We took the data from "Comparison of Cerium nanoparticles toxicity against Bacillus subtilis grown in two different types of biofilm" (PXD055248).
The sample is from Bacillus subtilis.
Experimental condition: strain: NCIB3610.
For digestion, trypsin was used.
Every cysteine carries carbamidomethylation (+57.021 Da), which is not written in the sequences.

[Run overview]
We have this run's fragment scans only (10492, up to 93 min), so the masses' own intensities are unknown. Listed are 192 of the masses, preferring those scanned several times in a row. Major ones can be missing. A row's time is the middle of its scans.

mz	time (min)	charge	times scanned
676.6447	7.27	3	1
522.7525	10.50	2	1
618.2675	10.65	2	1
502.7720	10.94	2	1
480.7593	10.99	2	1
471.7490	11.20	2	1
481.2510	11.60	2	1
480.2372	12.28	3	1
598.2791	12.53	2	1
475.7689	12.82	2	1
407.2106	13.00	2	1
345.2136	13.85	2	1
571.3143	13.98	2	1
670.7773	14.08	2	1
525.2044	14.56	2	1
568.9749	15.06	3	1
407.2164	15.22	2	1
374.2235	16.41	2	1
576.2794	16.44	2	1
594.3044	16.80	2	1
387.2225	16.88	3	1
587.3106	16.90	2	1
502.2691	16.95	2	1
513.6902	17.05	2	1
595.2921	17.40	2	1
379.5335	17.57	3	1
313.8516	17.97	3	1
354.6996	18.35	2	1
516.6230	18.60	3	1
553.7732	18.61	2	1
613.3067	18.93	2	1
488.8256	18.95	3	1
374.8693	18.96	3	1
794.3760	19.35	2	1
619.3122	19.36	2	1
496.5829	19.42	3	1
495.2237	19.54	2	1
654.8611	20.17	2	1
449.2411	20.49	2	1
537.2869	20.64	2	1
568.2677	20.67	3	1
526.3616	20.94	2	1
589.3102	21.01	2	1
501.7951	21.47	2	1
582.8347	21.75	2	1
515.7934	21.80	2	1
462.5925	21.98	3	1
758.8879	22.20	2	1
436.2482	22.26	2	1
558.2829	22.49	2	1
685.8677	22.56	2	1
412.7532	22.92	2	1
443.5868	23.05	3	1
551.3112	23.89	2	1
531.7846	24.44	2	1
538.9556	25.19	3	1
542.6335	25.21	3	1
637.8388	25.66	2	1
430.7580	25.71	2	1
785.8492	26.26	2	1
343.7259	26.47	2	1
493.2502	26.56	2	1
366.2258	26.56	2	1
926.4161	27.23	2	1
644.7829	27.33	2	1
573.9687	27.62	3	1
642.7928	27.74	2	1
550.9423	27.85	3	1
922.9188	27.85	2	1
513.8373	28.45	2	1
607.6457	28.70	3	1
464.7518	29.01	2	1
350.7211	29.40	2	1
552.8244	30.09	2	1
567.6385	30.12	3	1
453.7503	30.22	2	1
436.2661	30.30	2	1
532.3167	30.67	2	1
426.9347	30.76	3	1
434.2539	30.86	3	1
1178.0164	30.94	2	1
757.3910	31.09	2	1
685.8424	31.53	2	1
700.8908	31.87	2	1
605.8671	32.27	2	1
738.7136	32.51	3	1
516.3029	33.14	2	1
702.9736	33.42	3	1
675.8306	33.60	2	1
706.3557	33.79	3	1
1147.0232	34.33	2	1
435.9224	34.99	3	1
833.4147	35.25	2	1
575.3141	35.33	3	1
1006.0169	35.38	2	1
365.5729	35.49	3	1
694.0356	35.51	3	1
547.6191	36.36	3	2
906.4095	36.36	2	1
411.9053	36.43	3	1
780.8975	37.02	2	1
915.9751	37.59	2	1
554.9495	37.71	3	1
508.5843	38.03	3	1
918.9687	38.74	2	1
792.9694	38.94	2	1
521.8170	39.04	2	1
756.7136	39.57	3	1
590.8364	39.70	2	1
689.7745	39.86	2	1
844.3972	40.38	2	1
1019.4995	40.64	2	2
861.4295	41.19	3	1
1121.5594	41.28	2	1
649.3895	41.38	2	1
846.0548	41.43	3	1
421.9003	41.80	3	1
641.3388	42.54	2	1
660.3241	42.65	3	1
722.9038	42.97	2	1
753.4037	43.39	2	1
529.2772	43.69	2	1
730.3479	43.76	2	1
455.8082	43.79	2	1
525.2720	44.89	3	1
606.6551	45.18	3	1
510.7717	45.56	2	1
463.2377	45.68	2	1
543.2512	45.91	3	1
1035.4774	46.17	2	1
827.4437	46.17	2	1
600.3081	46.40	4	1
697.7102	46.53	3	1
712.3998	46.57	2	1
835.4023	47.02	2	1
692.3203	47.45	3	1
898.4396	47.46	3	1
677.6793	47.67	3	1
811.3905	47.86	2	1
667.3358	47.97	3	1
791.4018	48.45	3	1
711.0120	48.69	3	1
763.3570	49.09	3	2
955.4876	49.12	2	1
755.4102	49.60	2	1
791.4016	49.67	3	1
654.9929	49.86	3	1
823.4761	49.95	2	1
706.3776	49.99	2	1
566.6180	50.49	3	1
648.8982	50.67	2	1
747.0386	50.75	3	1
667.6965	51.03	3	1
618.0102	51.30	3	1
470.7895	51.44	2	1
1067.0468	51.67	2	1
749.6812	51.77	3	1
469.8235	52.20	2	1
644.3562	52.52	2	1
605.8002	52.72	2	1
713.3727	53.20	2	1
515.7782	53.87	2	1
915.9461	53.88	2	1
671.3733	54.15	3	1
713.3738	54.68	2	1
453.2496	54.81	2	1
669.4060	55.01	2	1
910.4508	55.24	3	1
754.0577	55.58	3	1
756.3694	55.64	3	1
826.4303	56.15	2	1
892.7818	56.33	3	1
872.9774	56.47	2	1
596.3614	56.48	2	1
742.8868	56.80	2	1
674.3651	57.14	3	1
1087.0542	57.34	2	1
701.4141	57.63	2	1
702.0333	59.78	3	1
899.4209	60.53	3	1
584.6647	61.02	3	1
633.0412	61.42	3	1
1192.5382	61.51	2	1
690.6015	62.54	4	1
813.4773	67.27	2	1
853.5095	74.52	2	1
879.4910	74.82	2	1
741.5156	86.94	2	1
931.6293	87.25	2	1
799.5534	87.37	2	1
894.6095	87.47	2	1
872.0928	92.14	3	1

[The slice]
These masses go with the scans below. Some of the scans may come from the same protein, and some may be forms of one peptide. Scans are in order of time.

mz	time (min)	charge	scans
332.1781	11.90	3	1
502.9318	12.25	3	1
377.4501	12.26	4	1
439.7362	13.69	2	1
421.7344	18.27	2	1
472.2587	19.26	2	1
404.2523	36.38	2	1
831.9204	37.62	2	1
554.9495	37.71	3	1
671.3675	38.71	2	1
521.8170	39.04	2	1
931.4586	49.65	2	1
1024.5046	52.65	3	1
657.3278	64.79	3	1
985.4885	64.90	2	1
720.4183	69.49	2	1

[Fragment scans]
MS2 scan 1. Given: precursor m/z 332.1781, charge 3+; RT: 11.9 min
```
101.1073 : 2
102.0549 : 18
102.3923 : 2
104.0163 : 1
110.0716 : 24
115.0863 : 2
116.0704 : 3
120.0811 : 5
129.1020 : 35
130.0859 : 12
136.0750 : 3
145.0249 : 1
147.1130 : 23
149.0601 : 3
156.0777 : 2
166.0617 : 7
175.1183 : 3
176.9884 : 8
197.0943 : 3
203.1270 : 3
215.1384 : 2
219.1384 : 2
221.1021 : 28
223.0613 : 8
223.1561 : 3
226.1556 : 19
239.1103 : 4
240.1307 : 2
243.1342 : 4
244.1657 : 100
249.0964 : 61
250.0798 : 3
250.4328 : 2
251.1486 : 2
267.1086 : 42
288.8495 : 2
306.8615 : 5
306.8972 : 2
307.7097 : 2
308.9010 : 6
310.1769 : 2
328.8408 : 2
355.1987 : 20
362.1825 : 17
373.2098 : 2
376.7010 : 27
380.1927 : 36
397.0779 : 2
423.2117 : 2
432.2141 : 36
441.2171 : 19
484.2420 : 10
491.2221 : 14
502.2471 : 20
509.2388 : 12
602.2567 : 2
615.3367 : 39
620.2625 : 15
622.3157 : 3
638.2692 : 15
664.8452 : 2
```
Annotation:
101.1073 → imm(K)
102.0549 → imm(E)
110.0716 → imm(H)
129.1020 → y1-H2O
130.0859 → y1-NH3
147.1130 → y1
215.1384 → a2
223.1561 → int HI-CO
226.1556 → y2-H2O
243.1342 → b2
244.1657 → y2
249.0964 → int EH-H2O
251.1486 → int HI
267.1086 → int EH
355.1987 → y3-H2O
362.1825 → b3-H2O
373.2098 → y3
376.7010 → y6++
380.1927 → b3
432.2141 → y7-H2O++
441.2171 → y7++
484.2420 → y4-H2O
502.2471 → y4
509.2388 → int EHIE
615.3367 → y5
622.3157 → b5
ID: IEHIEEPK
Confidence: high, 99%
Protein: (R,R)-butanediol dehydrogenase (bdhA, O34788)

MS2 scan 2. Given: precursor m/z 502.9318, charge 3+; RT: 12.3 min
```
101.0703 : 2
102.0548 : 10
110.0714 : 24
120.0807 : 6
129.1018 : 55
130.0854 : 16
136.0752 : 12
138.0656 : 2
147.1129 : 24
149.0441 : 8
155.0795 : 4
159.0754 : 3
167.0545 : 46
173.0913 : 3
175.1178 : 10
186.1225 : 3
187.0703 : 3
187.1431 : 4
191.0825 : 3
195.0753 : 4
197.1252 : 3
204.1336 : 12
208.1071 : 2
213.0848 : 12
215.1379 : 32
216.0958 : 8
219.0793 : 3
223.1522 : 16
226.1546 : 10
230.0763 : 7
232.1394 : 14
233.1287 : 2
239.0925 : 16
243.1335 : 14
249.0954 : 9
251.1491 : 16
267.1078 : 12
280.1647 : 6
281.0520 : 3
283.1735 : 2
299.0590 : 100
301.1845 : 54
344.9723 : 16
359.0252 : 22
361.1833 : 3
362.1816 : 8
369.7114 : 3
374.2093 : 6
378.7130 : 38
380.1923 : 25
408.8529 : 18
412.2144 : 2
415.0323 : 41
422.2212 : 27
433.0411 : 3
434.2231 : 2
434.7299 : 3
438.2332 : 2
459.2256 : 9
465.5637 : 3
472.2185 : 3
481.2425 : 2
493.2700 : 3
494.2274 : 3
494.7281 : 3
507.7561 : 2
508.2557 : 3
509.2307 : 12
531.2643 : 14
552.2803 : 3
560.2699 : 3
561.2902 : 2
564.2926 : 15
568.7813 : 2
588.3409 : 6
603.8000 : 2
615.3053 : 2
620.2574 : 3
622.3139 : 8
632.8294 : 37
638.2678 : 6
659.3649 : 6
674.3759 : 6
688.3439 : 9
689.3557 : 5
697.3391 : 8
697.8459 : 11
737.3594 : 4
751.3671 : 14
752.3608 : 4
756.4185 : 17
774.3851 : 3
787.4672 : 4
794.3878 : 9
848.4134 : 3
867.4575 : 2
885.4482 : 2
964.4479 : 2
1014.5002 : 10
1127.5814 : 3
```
Compared with scan 1, this peptide measures about 512.26 Da heavier. The peaks in common include that scan's b2, b3, b5 and y1. Shifted by that mass, divided by the ion's charge: scan 1's y2 to 756.4185 (y7 here), y4 to 1014.5002 (y9 here), y5 to 1127.5814 (y10 here), y6++ to 632.8294 (y11++ here), y7++ to 697.3391 (y12++ here).
Annotation:
102.0548 → imm(E)
110.0714 → imm(H)
129.1018 → y1-H2O
130.0854 → y1-NH3
147.1129 → y1
186.1225 → y2-H2O
204.1336 → y2
215.1379 → a2
243.1335 → b2
283.1735 → y3-H2O
301.1845 → y3
362.1816 → b3-H2O
369.7114 → y7-H2O++
378.7130 → y7++
380.1923 → b3
412.2144 → y4-H2O
422.2212 → y11+++
434.2231 → y8-H2O++
434.7299 → y8-NH3++
493.2700 → b4
507.7561 → y9++
508.2557 → y9++ 13C
509.2307 → int EHIE
531.2643 → y5
564.2926 → y10++
603.8000 → b10++
622.3139 → b5
632.8294 → y11++
659.3649 → y6
688.3439 → y12-H2O++
697.3391 → y12++
697.8459 → y12++ 13C
751.3671 → b6
756.4185 → y7
848.4134 → b7
867.4575 → y8-H2O
885.4482 → y8
1014.5002 → y9
1127.5814 → y10
ID: IEHIEEPKTEPGK
Confidence: high, 99%
Protein: (R,R)-butanediol dehydrogenase (bdhA, O34788)

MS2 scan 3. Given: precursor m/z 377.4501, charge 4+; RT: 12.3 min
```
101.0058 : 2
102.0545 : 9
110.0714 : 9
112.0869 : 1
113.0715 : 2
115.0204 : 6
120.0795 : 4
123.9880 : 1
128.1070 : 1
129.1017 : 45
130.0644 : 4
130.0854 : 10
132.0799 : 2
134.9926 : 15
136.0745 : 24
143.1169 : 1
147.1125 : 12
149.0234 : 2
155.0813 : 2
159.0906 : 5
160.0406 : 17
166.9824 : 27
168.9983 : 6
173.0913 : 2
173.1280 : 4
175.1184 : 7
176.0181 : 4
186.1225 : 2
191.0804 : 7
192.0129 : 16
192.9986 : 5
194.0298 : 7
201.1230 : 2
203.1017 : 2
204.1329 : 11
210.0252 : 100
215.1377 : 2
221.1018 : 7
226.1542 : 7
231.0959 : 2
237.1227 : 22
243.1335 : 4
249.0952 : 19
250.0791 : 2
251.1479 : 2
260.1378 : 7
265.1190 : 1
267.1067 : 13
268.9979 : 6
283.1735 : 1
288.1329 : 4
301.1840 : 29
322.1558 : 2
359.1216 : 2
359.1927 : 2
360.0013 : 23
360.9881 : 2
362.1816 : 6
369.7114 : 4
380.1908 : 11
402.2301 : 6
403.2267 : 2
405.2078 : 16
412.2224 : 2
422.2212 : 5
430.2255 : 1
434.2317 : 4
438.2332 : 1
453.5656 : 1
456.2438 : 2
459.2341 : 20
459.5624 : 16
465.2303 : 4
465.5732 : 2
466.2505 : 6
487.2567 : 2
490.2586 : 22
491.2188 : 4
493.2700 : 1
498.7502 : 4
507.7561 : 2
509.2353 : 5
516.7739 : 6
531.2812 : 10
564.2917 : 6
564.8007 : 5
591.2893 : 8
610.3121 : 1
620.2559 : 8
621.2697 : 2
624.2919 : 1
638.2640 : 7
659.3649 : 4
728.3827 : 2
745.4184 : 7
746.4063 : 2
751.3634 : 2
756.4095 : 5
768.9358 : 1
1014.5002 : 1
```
The same neutral mass as scan 2, at another charge and at about the same time. The peaks in common include that scan's y2, y3, y6, y7, y9, y9++, y10++ and y11+++.
Annotation:
102.0545 → imm(E)
110.0714 → imm(H)
129.1017 → y1-H2O
130.0854 → y1-NH3
147.1125 → y1
186.1225 → y2-H2O
204.1329 → y2
215.1377 → a2
243.1335 → b2
283.1735 → y3-H2O
301.1840 → y3
362.1816 → b3-H2O
369.7114 → y7-H2O++
380.1908 → b3
412.2224 → y4-H2O
422.2212 → y11+++
430.2255 → y4
434.2317 → y8-H2O++
465.2303 → y12+++
493.2700 → b4
498.7502 → y9-H2O++
507.7561 → y9++
531.2812 → y5
564.2917 → y10++
659.3649 → y6
751.3634 → b6
756.4095 → y7
1014.5002 → y9
ID: IEHIEEPKTEPGK
Confidence: high, 99%
Protein: (R,R)-butanediol dehydrogenase (bdhA, O34788)

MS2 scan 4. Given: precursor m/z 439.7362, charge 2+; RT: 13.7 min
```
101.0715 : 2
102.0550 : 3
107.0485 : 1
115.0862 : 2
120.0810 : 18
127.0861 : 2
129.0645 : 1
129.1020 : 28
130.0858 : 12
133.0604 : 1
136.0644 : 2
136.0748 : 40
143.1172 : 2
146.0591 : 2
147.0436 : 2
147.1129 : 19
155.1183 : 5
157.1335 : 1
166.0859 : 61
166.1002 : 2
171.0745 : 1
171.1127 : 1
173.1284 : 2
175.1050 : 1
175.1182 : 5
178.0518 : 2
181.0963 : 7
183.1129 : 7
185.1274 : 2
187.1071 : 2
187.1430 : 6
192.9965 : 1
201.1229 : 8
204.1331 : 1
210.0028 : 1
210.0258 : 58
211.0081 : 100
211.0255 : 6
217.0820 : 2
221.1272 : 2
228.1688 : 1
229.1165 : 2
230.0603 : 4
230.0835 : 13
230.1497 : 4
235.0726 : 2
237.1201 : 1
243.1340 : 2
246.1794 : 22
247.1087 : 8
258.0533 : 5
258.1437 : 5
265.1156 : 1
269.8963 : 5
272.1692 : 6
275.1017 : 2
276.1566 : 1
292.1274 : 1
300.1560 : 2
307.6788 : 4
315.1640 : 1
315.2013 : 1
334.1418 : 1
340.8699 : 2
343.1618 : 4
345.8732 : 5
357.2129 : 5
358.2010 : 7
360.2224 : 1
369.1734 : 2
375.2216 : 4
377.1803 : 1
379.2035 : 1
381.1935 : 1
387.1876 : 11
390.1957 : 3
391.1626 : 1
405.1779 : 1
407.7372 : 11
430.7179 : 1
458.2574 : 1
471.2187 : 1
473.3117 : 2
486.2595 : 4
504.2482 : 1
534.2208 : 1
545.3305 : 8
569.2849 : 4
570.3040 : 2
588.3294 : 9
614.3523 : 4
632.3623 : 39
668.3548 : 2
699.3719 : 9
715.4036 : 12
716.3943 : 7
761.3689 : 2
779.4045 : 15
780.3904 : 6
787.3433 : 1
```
Annotation:
102.0550 → imm(E)
129.1020 → y1-H2O
130.0858 → y1-NH3
147.1129 → y1
183.1129 → b2-CH4SO
228.1688 → y2-H2O
246.1794 → y2
247.1087 → b2
258.1437 → int SGI
300.1560 → int GIE
307.6788 → y6-H2O++
334.1418 → b3
357.2129 → y3-H2O
358.2010 → y3-NH3
375.2216 → y3
381.1935 → y7-H2O++
387.1876 → int SGIE
390.1957 → y7++
391.1626 → b4
405.1779 → int M(ox)SGI
407.7372 → precursor-CH4SO++
504.2482 → b5
545.3305 → y5
614.3523 → y6-H2O
632.3623 → y6
668.3548 → b7-CH4SO
779.4045 → y7
ID: VM(ox)SGIEVK
Confidence: high, 99%
Protein: Probable inactive metalloprotease YmfF (ymfF, O31764)

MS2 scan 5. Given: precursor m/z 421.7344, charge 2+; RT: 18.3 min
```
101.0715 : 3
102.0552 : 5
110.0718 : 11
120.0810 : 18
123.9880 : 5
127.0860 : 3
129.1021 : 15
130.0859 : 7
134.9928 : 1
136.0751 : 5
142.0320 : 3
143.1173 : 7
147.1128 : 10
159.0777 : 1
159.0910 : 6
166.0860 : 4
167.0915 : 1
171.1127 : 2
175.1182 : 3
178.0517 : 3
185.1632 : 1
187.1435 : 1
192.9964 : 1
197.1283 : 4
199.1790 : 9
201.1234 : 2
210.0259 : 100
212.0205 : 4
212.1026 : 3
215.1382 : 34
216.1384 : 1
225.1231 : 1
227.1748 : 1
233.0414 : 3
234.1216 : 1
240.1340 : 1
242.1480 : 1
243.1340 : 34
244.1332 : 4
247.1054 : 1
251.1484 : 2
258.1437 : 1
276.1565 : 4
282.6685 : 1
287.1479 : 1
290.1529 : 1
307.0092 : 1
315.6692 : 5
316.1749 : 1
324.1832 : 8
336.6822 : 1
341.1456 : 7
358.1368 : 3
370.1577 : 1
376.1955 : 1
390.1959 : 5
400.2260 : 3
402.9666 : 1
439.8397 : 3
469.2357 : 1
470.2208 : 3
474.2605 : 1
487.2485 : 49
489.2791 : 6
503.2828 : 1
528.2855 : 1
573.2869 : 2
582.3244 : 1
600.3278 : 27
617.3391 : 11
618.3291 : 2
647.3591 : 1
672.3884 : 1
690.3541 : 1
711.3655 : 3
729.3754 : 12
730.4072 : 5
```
Annotation:
102.0552 → imm(E)
129.1021 → y1-H2O
130.0859 → y1-NH3
147.1128 → y1
215.1382 → a2
225.1231 → b2-H2O
243.1340 → b2
244.1332 → y4++
258.1437 → y2-H2O
276.1565 → y2
341.1456 → int PNE
390.1959 → y3
469.2357 → y4-H2O
470.2208 → y4-NH3
487.2485 → y4
582.3244 → y5-H2O
600.3278 → y5
711.3655 → y6-H2O
729.3754 → y6
ID: LEIPNEK
Confidence: high, 99%
Protein: Probable inactive metalloprotease YmfF (ymfF, O31764)

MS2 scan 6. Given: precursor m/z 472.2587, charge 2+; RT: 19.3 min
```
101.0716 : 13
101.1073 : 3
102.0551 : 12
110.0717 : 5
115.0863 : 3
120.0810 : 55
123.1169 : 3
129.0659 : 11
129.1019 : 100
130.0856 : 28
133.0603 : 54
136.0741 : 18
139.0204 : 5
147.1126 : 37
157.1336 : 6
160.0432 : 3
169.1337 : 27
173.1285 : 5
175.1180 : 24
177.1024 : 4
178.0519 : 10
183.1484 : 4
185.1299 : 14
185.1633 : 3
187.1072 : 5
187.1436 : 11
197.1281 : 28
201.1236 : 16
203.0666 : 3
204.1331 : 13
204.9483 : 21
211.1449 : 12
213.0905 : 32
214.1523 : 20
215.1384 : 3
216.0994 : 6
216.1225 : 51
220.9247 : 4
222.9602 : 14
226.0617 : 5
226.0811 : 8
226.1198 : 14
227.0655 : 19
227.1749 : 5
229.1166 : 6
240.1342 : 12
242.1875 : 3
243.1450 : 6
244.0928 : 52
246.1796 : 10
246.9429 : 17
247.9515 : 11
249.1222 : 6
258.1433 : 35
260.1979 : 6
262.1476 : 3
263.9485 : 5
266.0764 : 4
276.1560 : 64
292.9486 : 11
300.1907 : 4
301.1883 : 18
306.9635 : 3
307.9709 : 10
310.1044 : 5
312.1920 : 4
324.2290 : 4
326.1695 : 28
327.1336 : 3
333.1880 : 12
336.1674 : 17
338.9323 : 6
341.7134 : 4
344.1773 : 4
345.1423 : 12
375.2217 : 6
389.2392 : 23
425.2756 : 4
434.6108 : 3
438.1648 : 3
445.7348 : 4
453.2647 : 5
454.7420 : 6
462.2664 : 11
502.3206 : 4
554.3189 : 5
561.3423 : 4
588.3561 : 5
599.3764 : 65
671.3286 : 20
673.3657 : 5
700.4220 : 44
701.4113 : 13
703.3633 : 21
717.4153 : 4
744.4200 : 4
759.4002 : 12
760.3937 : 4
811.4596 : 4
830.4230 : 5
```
Annotation:
101.0716 → imm(Q)
101.1073 → imm(K)
102.0551 → imm(E)
129.1019 → y1-H2O
130.0856 → y1-NH3
147.1126 → y1
216.0994 → a2
226.0811 → b2-H2O
227.0655 → b2-NH3
244.0928 → b2
258.1433 → y2-H2O
276.1560 → y2
300.1907 → y5++
312.1920 → int TPL
324.2290 → int PLL
327.1336 → b3-H2O
341.7134 → y6-H2O++
345.1423 → b3
389.2392 → y3
425.2756 → int TPLL
502.3206 → y4
599.3764 → y5
700.4220 → y6
811.4596 → y7-NH3
ID: DQTPLLEK
Confidence: high, 99%
Protein: Probable inactive metalloprotease YmfF (ymfF, O31764)

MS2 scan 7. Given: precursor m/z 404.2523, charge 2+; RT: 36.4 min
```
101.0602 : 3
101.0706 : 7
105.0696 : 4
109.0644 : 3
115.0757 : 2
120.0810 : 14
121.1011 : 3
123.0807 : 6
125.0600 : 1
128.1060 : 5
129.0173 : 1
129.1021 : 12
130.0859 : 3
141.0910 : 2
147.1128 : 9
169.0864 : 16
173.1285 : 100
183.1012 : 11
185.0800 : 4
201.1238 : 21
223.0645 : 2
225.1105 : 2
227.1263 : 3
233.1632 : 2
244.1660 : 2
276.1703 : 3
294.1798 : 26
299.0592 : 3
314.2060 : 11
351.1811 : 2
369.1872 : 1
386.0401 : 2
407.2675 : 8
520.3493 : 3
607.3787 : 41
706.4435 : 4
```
Annotation:
120.0810 → imm(F)
129.1021 → y1-H2O
130.0859 → y1-NH3
147.1128 → y1
173.1285 → a2
201.1238 → b2
276.1703 → y2-H2O
294.1798 → y2
314.2060 → int SLI
407.2675 → y3
520.3493 → y4
607.3787 → y5
706.4435 → y6
ID: TVSLIFK
Confidence: high, 99%
Protein: Probable inactive metalloprotease YmfF (ymfF, O31764)

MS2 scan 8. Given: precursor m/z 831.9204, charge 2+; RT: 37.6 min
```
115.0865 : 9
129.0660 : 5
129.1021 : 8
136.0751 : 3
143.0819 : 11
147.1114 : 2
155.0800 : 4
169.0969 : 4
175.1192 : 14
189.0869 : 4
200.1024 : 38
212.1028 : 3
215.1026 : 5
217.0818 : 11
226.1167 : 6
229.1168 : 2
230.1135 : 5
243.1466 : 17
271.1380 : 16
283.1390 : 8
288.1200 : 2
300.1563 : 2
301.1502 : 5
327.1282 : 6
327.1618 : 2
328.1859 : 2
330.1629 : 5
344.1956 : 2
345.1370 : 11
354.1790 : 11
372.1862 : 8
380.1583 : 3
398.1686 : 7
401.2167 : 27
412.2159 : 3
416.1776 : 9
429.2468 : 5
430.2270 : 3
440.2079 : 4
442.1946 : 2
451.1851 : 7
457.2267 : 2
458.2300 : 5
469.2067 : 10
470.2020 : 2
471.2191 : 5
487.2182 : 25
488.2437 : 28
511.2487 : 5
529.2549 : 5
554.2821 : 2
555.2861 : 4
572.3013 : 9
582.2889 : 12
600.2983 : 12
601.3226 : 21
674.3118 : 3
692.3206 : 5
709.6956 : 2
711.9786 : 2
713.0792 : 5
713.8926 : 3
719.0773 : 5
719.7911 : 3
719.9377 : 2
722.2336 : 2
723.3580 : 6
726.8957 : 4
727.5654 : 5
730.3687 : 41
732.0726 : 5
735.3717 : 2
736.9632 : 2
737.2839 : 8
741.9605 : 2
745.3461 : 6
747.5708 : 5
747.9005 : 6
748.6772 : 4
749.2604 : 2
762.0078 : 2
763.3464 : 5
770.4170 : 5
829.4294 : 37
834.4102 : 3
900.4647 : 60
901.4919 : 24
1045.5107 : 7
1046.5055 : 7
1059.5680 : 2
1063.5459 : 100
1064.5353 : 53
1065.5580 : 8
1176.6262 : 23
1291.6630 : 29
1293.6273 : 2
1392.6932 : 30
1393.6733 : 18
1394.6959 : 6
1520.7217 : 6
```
Annotation:
115.0865 → a2
129.0660 → int AG
136.0751 → imm(Y)
143.0819 → b2
175.1192 → y1
189.0869 → int TD-CO
200.1024 → b3
212.1028 → int GAT-H2O
217.0818 → int TD
229.1168 → int DI
230.1135 → int GAT
243.1466 → a4
271.1380 → b4
288.1200 → int ATD
300.1563 → int AVE
301.1502 → int AGAT
330.1629 → int TDI
345.1370 → int GATD
354.1790 → b5-H2O
372.1862 → b5
401.2167 → y3
469.2067 → b6-H2O
471.2191 → y4-NH3
487.2182 → b6
488.2437 → y4
572.3013 → a7
582.2889 → b7-H2O
600.2983 → b7
601.3226 → y5
723.3580 → y13-H2O++
730.3687 → y6
745.3461 → b8-H2O
829.4294 → y7
834.4102 → b9
900.4647 → y8
1045.5107 → y9-H2O
1046.5055 → y9-NH3
1063.5459 → y9
1176.6262 → y10
1291.6630 → y11
1392.6932 → y12
ID: AAGATDIYAVELSPER
Confidence: high, 99%
Protein: (R,R)-butanediol dehydrogenase (bdhA, O34788)

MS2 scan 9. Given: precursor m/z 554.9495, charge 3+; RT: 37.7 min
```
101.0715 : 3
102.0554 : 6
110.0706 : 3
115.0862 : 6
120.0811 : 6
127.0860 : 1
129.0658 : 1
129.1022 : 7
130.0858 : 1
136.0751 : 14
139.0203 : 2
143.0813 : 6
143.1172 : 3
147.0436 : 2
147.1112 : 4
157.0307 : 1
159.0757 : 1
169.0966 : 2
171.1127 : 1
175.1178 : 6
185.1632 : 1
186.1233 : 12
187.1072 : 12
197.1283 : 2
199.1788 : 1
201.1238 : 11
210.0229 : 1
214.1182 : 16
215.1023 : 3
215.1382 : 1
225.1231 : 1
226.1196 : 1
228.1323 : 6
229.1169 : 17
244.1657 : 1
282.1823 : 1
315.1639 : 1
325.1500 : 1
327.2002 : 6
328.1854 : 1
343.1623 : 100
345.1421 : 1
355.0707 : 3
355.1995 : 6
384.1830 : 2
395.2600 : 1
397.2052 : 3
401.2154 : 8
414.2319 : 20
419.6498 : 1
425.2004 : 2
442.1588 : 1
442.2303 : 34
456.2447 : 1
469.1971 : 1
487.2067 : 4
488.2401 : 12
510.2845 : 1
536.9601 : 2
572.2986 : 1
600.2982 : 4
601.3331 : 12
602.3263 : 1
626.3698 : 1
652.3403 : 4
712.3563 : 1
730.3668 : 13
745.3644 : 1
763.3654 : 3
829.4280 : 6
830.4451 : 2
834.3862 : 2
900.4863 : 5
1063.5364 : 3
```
The same neutral mass as scan 8, at another charge and at about the same time. The peaks in common include that scan's b7, y1, y3, y4, y5, y6, y7 and y9.
Annotation:
102.0554 → imm(E)
115.0862 → a2
136.0751 → imm(Y)
143.0813 → b2
175.1178 → y1
384.1830 → y3-NH3
401.2154 → y3
442.2303 → y8-NH3++
469.1971 → b6-H2O
487.2067 → b6
488.2401 → y4
572.2986 → a7
600.2982 → b7
601.3331 → y5
712.3563 → y6-H2O
730.3668 → y6
745.3644 → b8-H2O
763.3654 → b8
829.4280 → y7
834.3862 → b9
900.4863 → y8
1063.5364 → y9
ID: AAGATDIYAVELSPER
Confidence: high, 99%
Protein: (R,R)-butanediol dehydrogenase (bdhA, O34788)

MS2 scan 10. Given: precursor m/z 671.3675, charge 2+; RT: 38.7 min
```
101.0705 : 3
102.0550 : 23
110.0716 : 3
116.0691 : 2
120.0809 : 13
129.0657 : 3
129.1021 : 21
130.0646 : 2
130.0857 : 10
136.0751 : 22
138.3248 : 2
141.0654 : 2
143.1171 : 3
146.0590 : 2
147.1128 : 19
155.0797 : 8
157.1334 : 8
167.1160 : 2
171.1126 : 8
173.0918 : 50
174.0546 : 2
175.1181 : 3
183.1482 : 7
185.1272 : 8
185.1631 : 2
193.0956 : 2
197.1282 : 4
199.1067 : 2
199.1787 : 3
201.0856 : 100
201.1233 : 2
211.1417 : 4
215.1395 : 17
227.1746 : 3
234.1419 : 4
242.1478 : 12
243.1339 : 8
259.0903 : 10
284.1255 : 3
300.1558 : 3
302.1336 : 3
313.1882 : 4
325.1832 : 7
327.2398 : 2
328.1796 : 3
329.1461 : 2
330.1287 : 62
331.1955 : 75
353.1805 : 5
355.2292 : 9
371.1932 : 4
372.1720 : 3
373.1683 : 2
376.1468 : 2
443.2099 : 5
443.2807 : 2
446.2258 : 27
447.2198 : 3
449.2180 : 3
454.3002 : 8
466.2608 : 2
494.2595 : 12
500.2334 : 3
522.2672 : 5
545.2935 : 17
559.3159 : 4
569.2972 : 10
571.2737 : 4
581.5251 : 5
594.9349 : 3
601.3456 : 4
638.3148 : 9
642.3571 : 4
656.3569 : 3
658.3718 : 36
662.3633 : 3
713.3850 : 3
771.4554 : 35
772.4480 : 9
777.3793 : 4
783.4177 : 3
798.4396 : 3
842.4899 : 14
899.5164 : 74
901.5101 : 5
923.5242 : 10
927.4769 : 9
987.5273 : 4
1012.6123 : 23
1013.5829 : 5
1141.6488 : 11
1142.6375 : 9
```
Annotation:
101.0705 → int GA-CO
102.0550 → imm(E)
129.0657 → int GA
129.1021 → y1-H2O
130.0857 → y1-NH3
143.1171 → int LG-CO
147.1128 → y1
157.1334 → int AI-CO
171.1126 → int LG
173.0918 → a2
185.1272 → int AI
199.1787 → int II-CO
201.0856 → b2
215.1395 → int EL-CO
227.1746 → int II
234.1419 → y2
242.1478 → int LGA
243.1339 → int EL
259.0903 → int EE
300.1558 → int ELG
302.1336 → a3
313.1882 → y3-H2O
330.1287 → b3
331.1955 → y3
371.1932 → int ELGA
443.2099 → b4
446.2258 → y4
500.2334 → b5
545.2935 → y5
571.2737 → b6
658.3718 → y6
662.3633 → precursor-H2O++
771.4554 → y7
842.4899 → y8
899.5164 → y9
1012.6123 → y10
1141.6488 → y11
ID: AEELGAIIVDPSK
Confidence: high, 99%
Protein: (R,R)-butanediol dehydrogenase (bdhA, O34788)

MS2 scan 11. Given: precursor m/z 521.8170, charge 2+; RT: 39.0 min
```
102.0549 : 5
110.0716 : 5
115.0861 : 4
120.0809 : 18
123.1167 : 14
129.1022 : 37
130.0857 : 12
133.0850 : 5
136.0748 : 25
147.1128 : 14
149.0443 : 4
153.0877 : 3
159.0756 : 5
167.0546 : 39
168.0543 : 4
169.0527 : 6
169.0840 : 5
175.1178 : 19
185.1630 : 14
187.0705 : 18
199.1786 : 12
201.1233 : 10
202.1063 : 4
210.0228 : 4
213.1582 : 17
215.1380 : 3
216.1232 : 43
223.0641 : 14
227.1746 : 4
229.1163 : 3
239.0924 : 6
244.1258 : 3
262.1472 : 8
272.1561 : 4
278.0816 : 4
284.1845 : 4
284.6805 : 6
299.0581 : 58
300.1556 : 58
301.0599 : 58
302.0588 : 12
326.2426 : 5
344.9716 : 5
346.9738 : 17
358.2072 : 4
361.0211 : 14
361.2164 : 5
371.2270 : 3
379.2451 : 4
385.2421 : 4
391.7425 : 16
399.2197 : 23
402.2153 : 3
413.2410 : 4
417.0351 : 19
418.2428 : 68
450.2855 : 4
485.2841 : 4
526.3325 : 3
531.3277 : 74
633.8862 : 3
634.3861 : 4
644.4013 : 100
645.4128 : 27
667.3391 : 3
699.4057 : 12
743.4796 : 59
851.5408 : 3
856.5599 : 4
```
Annotation:
159.0756 → a2
175.1178 → y1
185.1630 → int IV-CO
187.0705 → b2
199.1786 → int LI-CO
201.1233 → int DI-CO
213.1582 → int IV
227.1746 → int LI
229.1163 → int DI
244.1258 → int GVS
262.1472 → y2
272.1561 → a3
300.1556 → b3
326.2426 → int IVL
361.2164 → y3
371.2270 → a4
399.2197 → b4
418.2428 → y4
531.3277 → y5
644.4013 → y6
743.4796 → y7
856.5599 → y8
ID: ADIVLIGVSR
Confidence: high, 99%
Protein: Putative pyruvate, phosphate dikinase regulatory protein (yqfL, P54470)

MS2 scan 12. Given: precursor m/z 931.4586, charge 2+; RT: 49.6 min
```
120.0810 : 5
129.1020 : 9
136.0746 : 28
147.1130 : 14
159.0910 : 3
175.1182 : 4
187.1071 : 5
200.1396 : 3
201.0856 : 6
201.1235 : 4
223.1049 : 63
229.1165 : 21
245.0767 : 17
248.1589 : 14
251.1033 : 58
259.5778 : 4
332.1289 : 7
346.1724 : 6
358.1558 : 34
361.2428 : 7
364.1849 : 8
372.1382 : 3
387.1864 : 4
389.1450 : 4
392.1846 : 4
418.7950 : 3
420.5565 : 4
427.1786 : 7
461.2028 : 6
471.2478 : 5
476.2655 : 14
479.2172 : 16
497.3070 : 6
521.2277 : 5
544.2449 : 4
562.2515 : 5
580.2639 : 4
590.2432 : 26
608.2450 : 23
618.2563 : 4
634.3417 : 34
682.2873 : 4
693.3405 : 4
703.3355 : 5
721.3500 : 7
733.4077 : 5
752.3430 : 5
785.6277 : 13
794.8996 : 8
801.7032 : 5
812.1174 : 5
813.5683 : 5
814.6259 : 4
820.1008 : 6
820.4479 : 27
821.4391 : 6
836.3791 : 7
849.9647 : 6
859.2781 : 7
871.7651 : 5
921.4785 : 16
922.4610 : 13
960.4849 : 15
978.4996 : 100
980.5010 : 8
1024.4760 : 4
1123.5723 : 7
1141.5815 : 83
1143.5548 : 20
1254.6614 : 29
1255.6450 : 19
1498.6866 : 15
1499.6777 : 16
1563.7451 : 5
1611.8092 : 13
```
Annotation:
129.1020 → y1-H2O
136.0746 → imm(Y)
147.1130 → y1
187.1071 → int SV
201.1235 → int LD-CO
223.1049 → a2
229.1165 → int LD
245.0767 → int DE
248.1589 → y2
251.1033 → b2
346.1724 → b3-H2O
361.2428 → y3
364.1849 → b3
387.1864 → int SADL
461.2028 → b4-H2O
471.2478 → int LDEL
476.2655 → y4
479.2172 → b4
521.2277 → int YLDE
580.2639 → a5
590.2432 → b5-H2O
608.2450 → b5
634.3417 → y6
693.3405 → a6
703.3355 → b6-H2O
721.3500 → b6
733.4077 → y7
820.4479 → y8
921.4785 → y9
922.4610 → precursor-H2O++
960.4849 → y10-H2O
978.4996 → y10
1024.4760 → b9-H2O
1123.5723 → y11-H2O
1141.5815 → y11
1254.6614 → y12
1611.8092 → y15
ID: SYLDELYGTSVSADLTK
Confidence: high, 99%
Protein: Probable inactive metalloprotease YmfF (ymfF, O31764)

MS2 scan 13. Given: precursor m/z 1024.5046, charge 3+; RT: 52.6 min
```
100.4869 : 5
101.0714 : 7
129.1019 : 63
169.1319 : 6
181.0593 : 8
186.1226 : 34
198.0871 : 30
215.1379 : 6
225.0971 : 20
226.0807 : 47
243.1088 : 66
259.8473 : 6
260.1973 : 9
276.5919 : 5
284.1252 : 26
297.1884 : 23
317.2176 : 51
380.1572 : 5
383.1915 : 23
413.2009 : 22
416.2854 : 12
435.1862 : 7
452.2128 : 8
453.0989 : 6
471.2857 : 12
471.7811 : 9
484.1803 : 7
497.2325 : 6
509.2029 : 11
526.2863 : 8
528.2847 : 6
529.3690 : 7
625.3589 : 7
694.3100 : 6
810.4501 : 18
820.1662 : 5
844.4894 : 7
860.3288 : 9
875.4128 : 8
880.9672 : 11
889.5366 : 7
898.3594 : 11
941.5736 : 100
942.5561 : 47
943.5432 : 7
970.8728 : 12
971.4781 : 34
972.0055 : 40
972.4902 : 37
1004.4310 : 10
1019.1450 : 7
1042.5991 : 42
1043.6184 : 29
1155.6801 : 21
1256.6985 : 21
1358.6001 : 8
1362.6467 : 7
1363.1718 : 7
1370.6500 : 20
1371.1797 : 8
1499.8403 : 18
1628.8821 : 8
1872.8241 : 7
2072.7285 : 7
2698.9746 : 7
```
Annotation: no ion series assigned
ID: no confident match

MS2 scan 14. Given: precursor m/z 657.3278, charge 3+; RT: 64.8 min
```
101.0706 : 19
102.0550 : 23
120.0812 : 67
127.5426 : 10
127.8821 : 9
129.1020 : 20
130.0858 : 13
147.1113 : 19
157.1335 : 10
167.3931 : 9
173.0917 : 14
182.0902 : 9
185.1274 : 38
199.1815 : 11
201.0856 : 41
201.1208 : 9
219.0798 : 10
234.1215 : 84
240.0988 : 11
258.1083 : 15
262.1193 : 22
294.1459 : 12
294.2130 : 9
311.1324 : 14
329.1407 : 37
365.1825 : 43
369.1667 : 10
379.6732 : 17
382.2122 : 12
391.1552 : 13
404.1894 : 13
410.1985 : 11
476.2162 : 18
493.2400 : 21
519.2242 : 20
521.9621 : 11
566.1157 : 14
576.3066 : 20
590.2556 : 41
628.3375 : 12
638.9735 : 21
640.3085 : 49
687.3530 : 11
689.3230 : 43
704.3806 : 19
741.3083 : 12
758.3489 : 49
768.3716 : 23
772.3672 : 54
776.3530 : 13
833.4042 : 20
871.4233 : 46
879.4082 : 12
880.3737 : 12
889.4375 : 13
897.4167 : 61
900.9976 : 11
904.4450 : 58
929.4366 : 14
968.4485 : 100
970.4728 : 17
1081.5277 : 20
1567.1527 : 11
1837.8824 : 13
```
Annotation:
101.0706 → imm(Q)
102.0550 → imm(E)
120.0812 → imm(F)
129.1020 → y1-H2O
130.0858 → y1-NH3
147.1113 → y1
157.1335 → int IA-CO
173.0917 → int AE-CO
185.1274 → int IA
201.0856 → int AE
201.1208 → int SI
219.0798 → int AM(ox)
234.1215 → a2
240.0988 → int EQ-H2O
258.1083 → int EQ
262.1193 → b2
294.1459 → y2
365.1825 → y3
391.1552 → b3
404.1894 → int QFQ
476.2162 → y4-NH3
493.2400 → y4
519.2242 → b4
590.2556 → b5
640.3085 → y5
689.3230 → b6
758.3489 → b7-H2O
768.3716 → y6
776.3530 → b7
871.4233 → b8-H2O
879.4082 → y7-H2O
880.3737 → y7-NH3
889.4375 → b8
897.4167 → y7
904.4450 → y8-CH4SO
968.4485 → y8
1081.5277 → y9
1837.8824 → y16-H2O
ID: NFEQAVSIIAEQFQAM(ox)K
Confidence: high, 99%
Protein: Probable inactive metalloprotease YmfF (ymfF, O31764)

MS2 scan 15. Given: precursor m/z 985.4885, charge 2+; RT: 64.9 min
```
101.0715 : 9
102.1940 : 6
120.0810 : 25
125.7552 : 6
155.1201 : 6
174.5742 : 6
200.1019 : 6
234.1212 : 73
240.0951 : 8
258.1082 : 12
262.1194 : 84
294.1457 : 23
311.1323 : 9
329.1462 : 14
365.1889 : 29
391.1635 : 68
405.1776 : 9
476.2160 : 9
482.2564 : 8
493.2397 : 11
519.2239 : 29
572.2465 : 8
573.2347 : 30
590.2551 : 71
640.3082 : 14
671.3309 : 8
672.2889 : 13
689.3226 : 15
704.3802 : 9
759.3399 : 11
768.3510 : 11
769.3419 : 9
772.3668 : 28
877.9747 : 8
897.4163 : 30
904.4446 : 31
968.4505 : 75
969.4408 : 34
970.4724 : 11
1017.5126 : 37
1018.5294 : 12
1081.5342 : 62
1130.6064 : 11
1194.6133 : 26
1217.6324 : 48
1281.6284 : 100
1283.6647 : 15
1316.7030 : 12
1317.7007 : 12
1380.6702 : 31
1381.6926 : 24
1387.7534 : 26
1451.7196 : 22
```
Same neutral mass as scan 14, in a different charge state and at about the same time. Recurring here: scan 14's b6, y2, y3, y4, y5, y7, y8 and y9.
Annotation:
101.0715 → imm(Q)
120.0810 → imm(F)
200.1019 → int QA
234.1212 → a2
240.0951 → int EQ-H2O
258.1082 → int EQ
262.1194 → b2
294.1457 → y2
311.1323 → int EQA-H2O
329.1462 → int EQA
365.1889 → y3
391.1635 → b3
405.1776 → int FEQ
476.2160 → y4-NH3
493.2397 → y4
519.2239 → b4
572.2465 → b5-H2O
573.2347 → b5-NH3
590.2551 → b5
640.3082 → y5
672.2889 → b6-NH3
689.3226 → b6
759.3399 → b7-NH3
897.4163 → y7
904.4446 → y8-CH4SO
968.4505 → y8
1081.5342 → y9
1194.6133 → y10
1281.6284 → y11
1387.7534 → y13-CH4SO
ID: NFEQAVSIIAEQFQAM(ox)K
Confidence: high, 99%
Protein: Probable inactive metalloprotease YmfF (ymfF, O31764)

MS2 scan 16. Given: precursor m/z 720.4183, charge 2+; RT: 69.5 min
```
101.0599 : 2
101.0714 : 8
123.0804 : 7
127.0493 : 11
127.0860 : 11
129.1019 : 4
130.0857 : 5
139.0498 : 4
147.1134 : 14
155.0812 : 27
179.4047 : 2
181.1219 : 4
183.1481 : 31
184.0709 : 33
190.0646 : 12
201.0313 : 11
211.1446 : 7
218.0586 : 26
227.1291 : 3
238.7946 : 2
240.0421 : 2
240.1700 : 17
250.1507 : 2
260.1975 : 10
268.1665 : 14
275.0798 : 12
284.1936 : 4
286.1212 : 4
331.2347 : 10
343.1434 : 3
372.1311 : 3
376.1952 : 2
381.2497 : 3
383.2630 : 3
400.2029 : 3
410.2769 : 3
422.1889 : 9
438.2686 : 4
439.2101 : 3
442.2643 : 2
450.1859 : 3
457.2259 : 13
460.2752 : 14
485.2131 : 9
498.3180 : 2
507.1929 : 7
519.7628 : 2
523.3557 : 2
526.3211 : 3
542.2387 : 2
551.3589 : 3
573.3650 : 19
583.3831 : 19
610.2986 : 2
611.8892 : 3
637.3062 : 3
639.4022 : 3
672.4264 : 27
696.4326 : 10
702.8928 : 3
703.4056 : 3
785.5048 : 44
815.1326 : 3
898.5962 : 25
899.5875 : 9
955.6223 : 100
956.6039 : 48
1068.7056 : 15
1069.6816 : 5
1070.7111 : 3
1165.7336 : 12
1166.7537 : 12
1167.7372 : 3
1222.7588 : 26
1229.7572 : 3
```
Annotation:
127.0860 → int GP-CO
129.1019 → y1-H2O
130.0857 → y1-NH3
147.1134 → y1
155.0812 → int GP
183.1481 → int PI-CO
190.0646 → a2
211.1446 → int PI
218.0586 → b2
260.1975 → y2
268.1665 → int GPI
275.0798 → b3
284.1936 → int IGL
331.2347 → y3
372.1311 → b4
381.2497 → int PIGL
383.2630 → int GLLV
442.2643 → y4-H2O
460.2752 → y4
485.2131 → b5
542.2387 → b6
573.3650 → y5
583.3831 → y11++
611.8892 → y12++
637.3062 → b7-H2O
672.4264 → y6
785.5048 → y7
898.5962 → y8
955.6223 → y9
1068.7056 → y10
1165.7336 → y11
1222.7588 → y12
ID: GCGPIGLLVIEALK
Confidence: high, 99%
Protein: (R,R)-butanediol dehydrogenase (bdhA, O34788)

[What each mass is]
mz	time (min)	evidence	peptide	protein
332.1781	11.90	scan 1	IEHIEEPK	bdhA
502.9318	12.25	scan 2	IEHIEEPKTEPGK	bdhA
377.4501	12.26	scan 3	IEHIEEPKTEPGK	bdhA
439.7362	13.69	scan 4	VM(ox)SGIEVK	ymfF
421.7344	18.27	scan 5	LEIPNEK	ymfF
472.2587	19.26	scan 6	DQTPLLEK	ymfF
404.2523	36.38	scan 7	TVSLIFK	ymfF
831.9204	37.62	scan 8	AAGATDIYAVELSPER	bdhA
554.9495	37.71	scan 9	AAGATDIYAVELSPER	bdhA
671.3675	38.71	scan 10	AEELGAIIVDPSK	bdhA
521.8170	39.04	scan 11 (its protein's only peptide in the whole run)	ADIVLIGVSR	yqfL (rests on one peptide)
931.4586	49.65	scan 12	SYLDELYGTSVSADLTK	ymfF
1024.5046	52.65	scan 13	no label	-
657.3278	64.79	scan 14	NFEQAVSIIAEQFQAM(ox)K	ymfF
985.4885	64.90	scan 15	NFEQAVSIIAEQFQAM(ox)K	ymfF
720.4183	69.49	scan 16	GCGPIGLLVIEALK	bdhA

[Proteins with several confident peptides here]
- Scans 1, 2, 3, 8, 9, 10 and 16: 5 peptides of (R,R)-butanediol dehydrogenase (bdhA, O34788). These scans cover residues 14-26, 176-205 and 209-221 of its 346 residues.
- Scans 4, 5, 6, 7, 12, 14 and 15: 6 peptides of Probable inactive metalloprotease YmfF (ymfF, O31764). These scans cover residues 26-32, 67-83, 94-100, 104-111 and 319-343 of its 426 residues.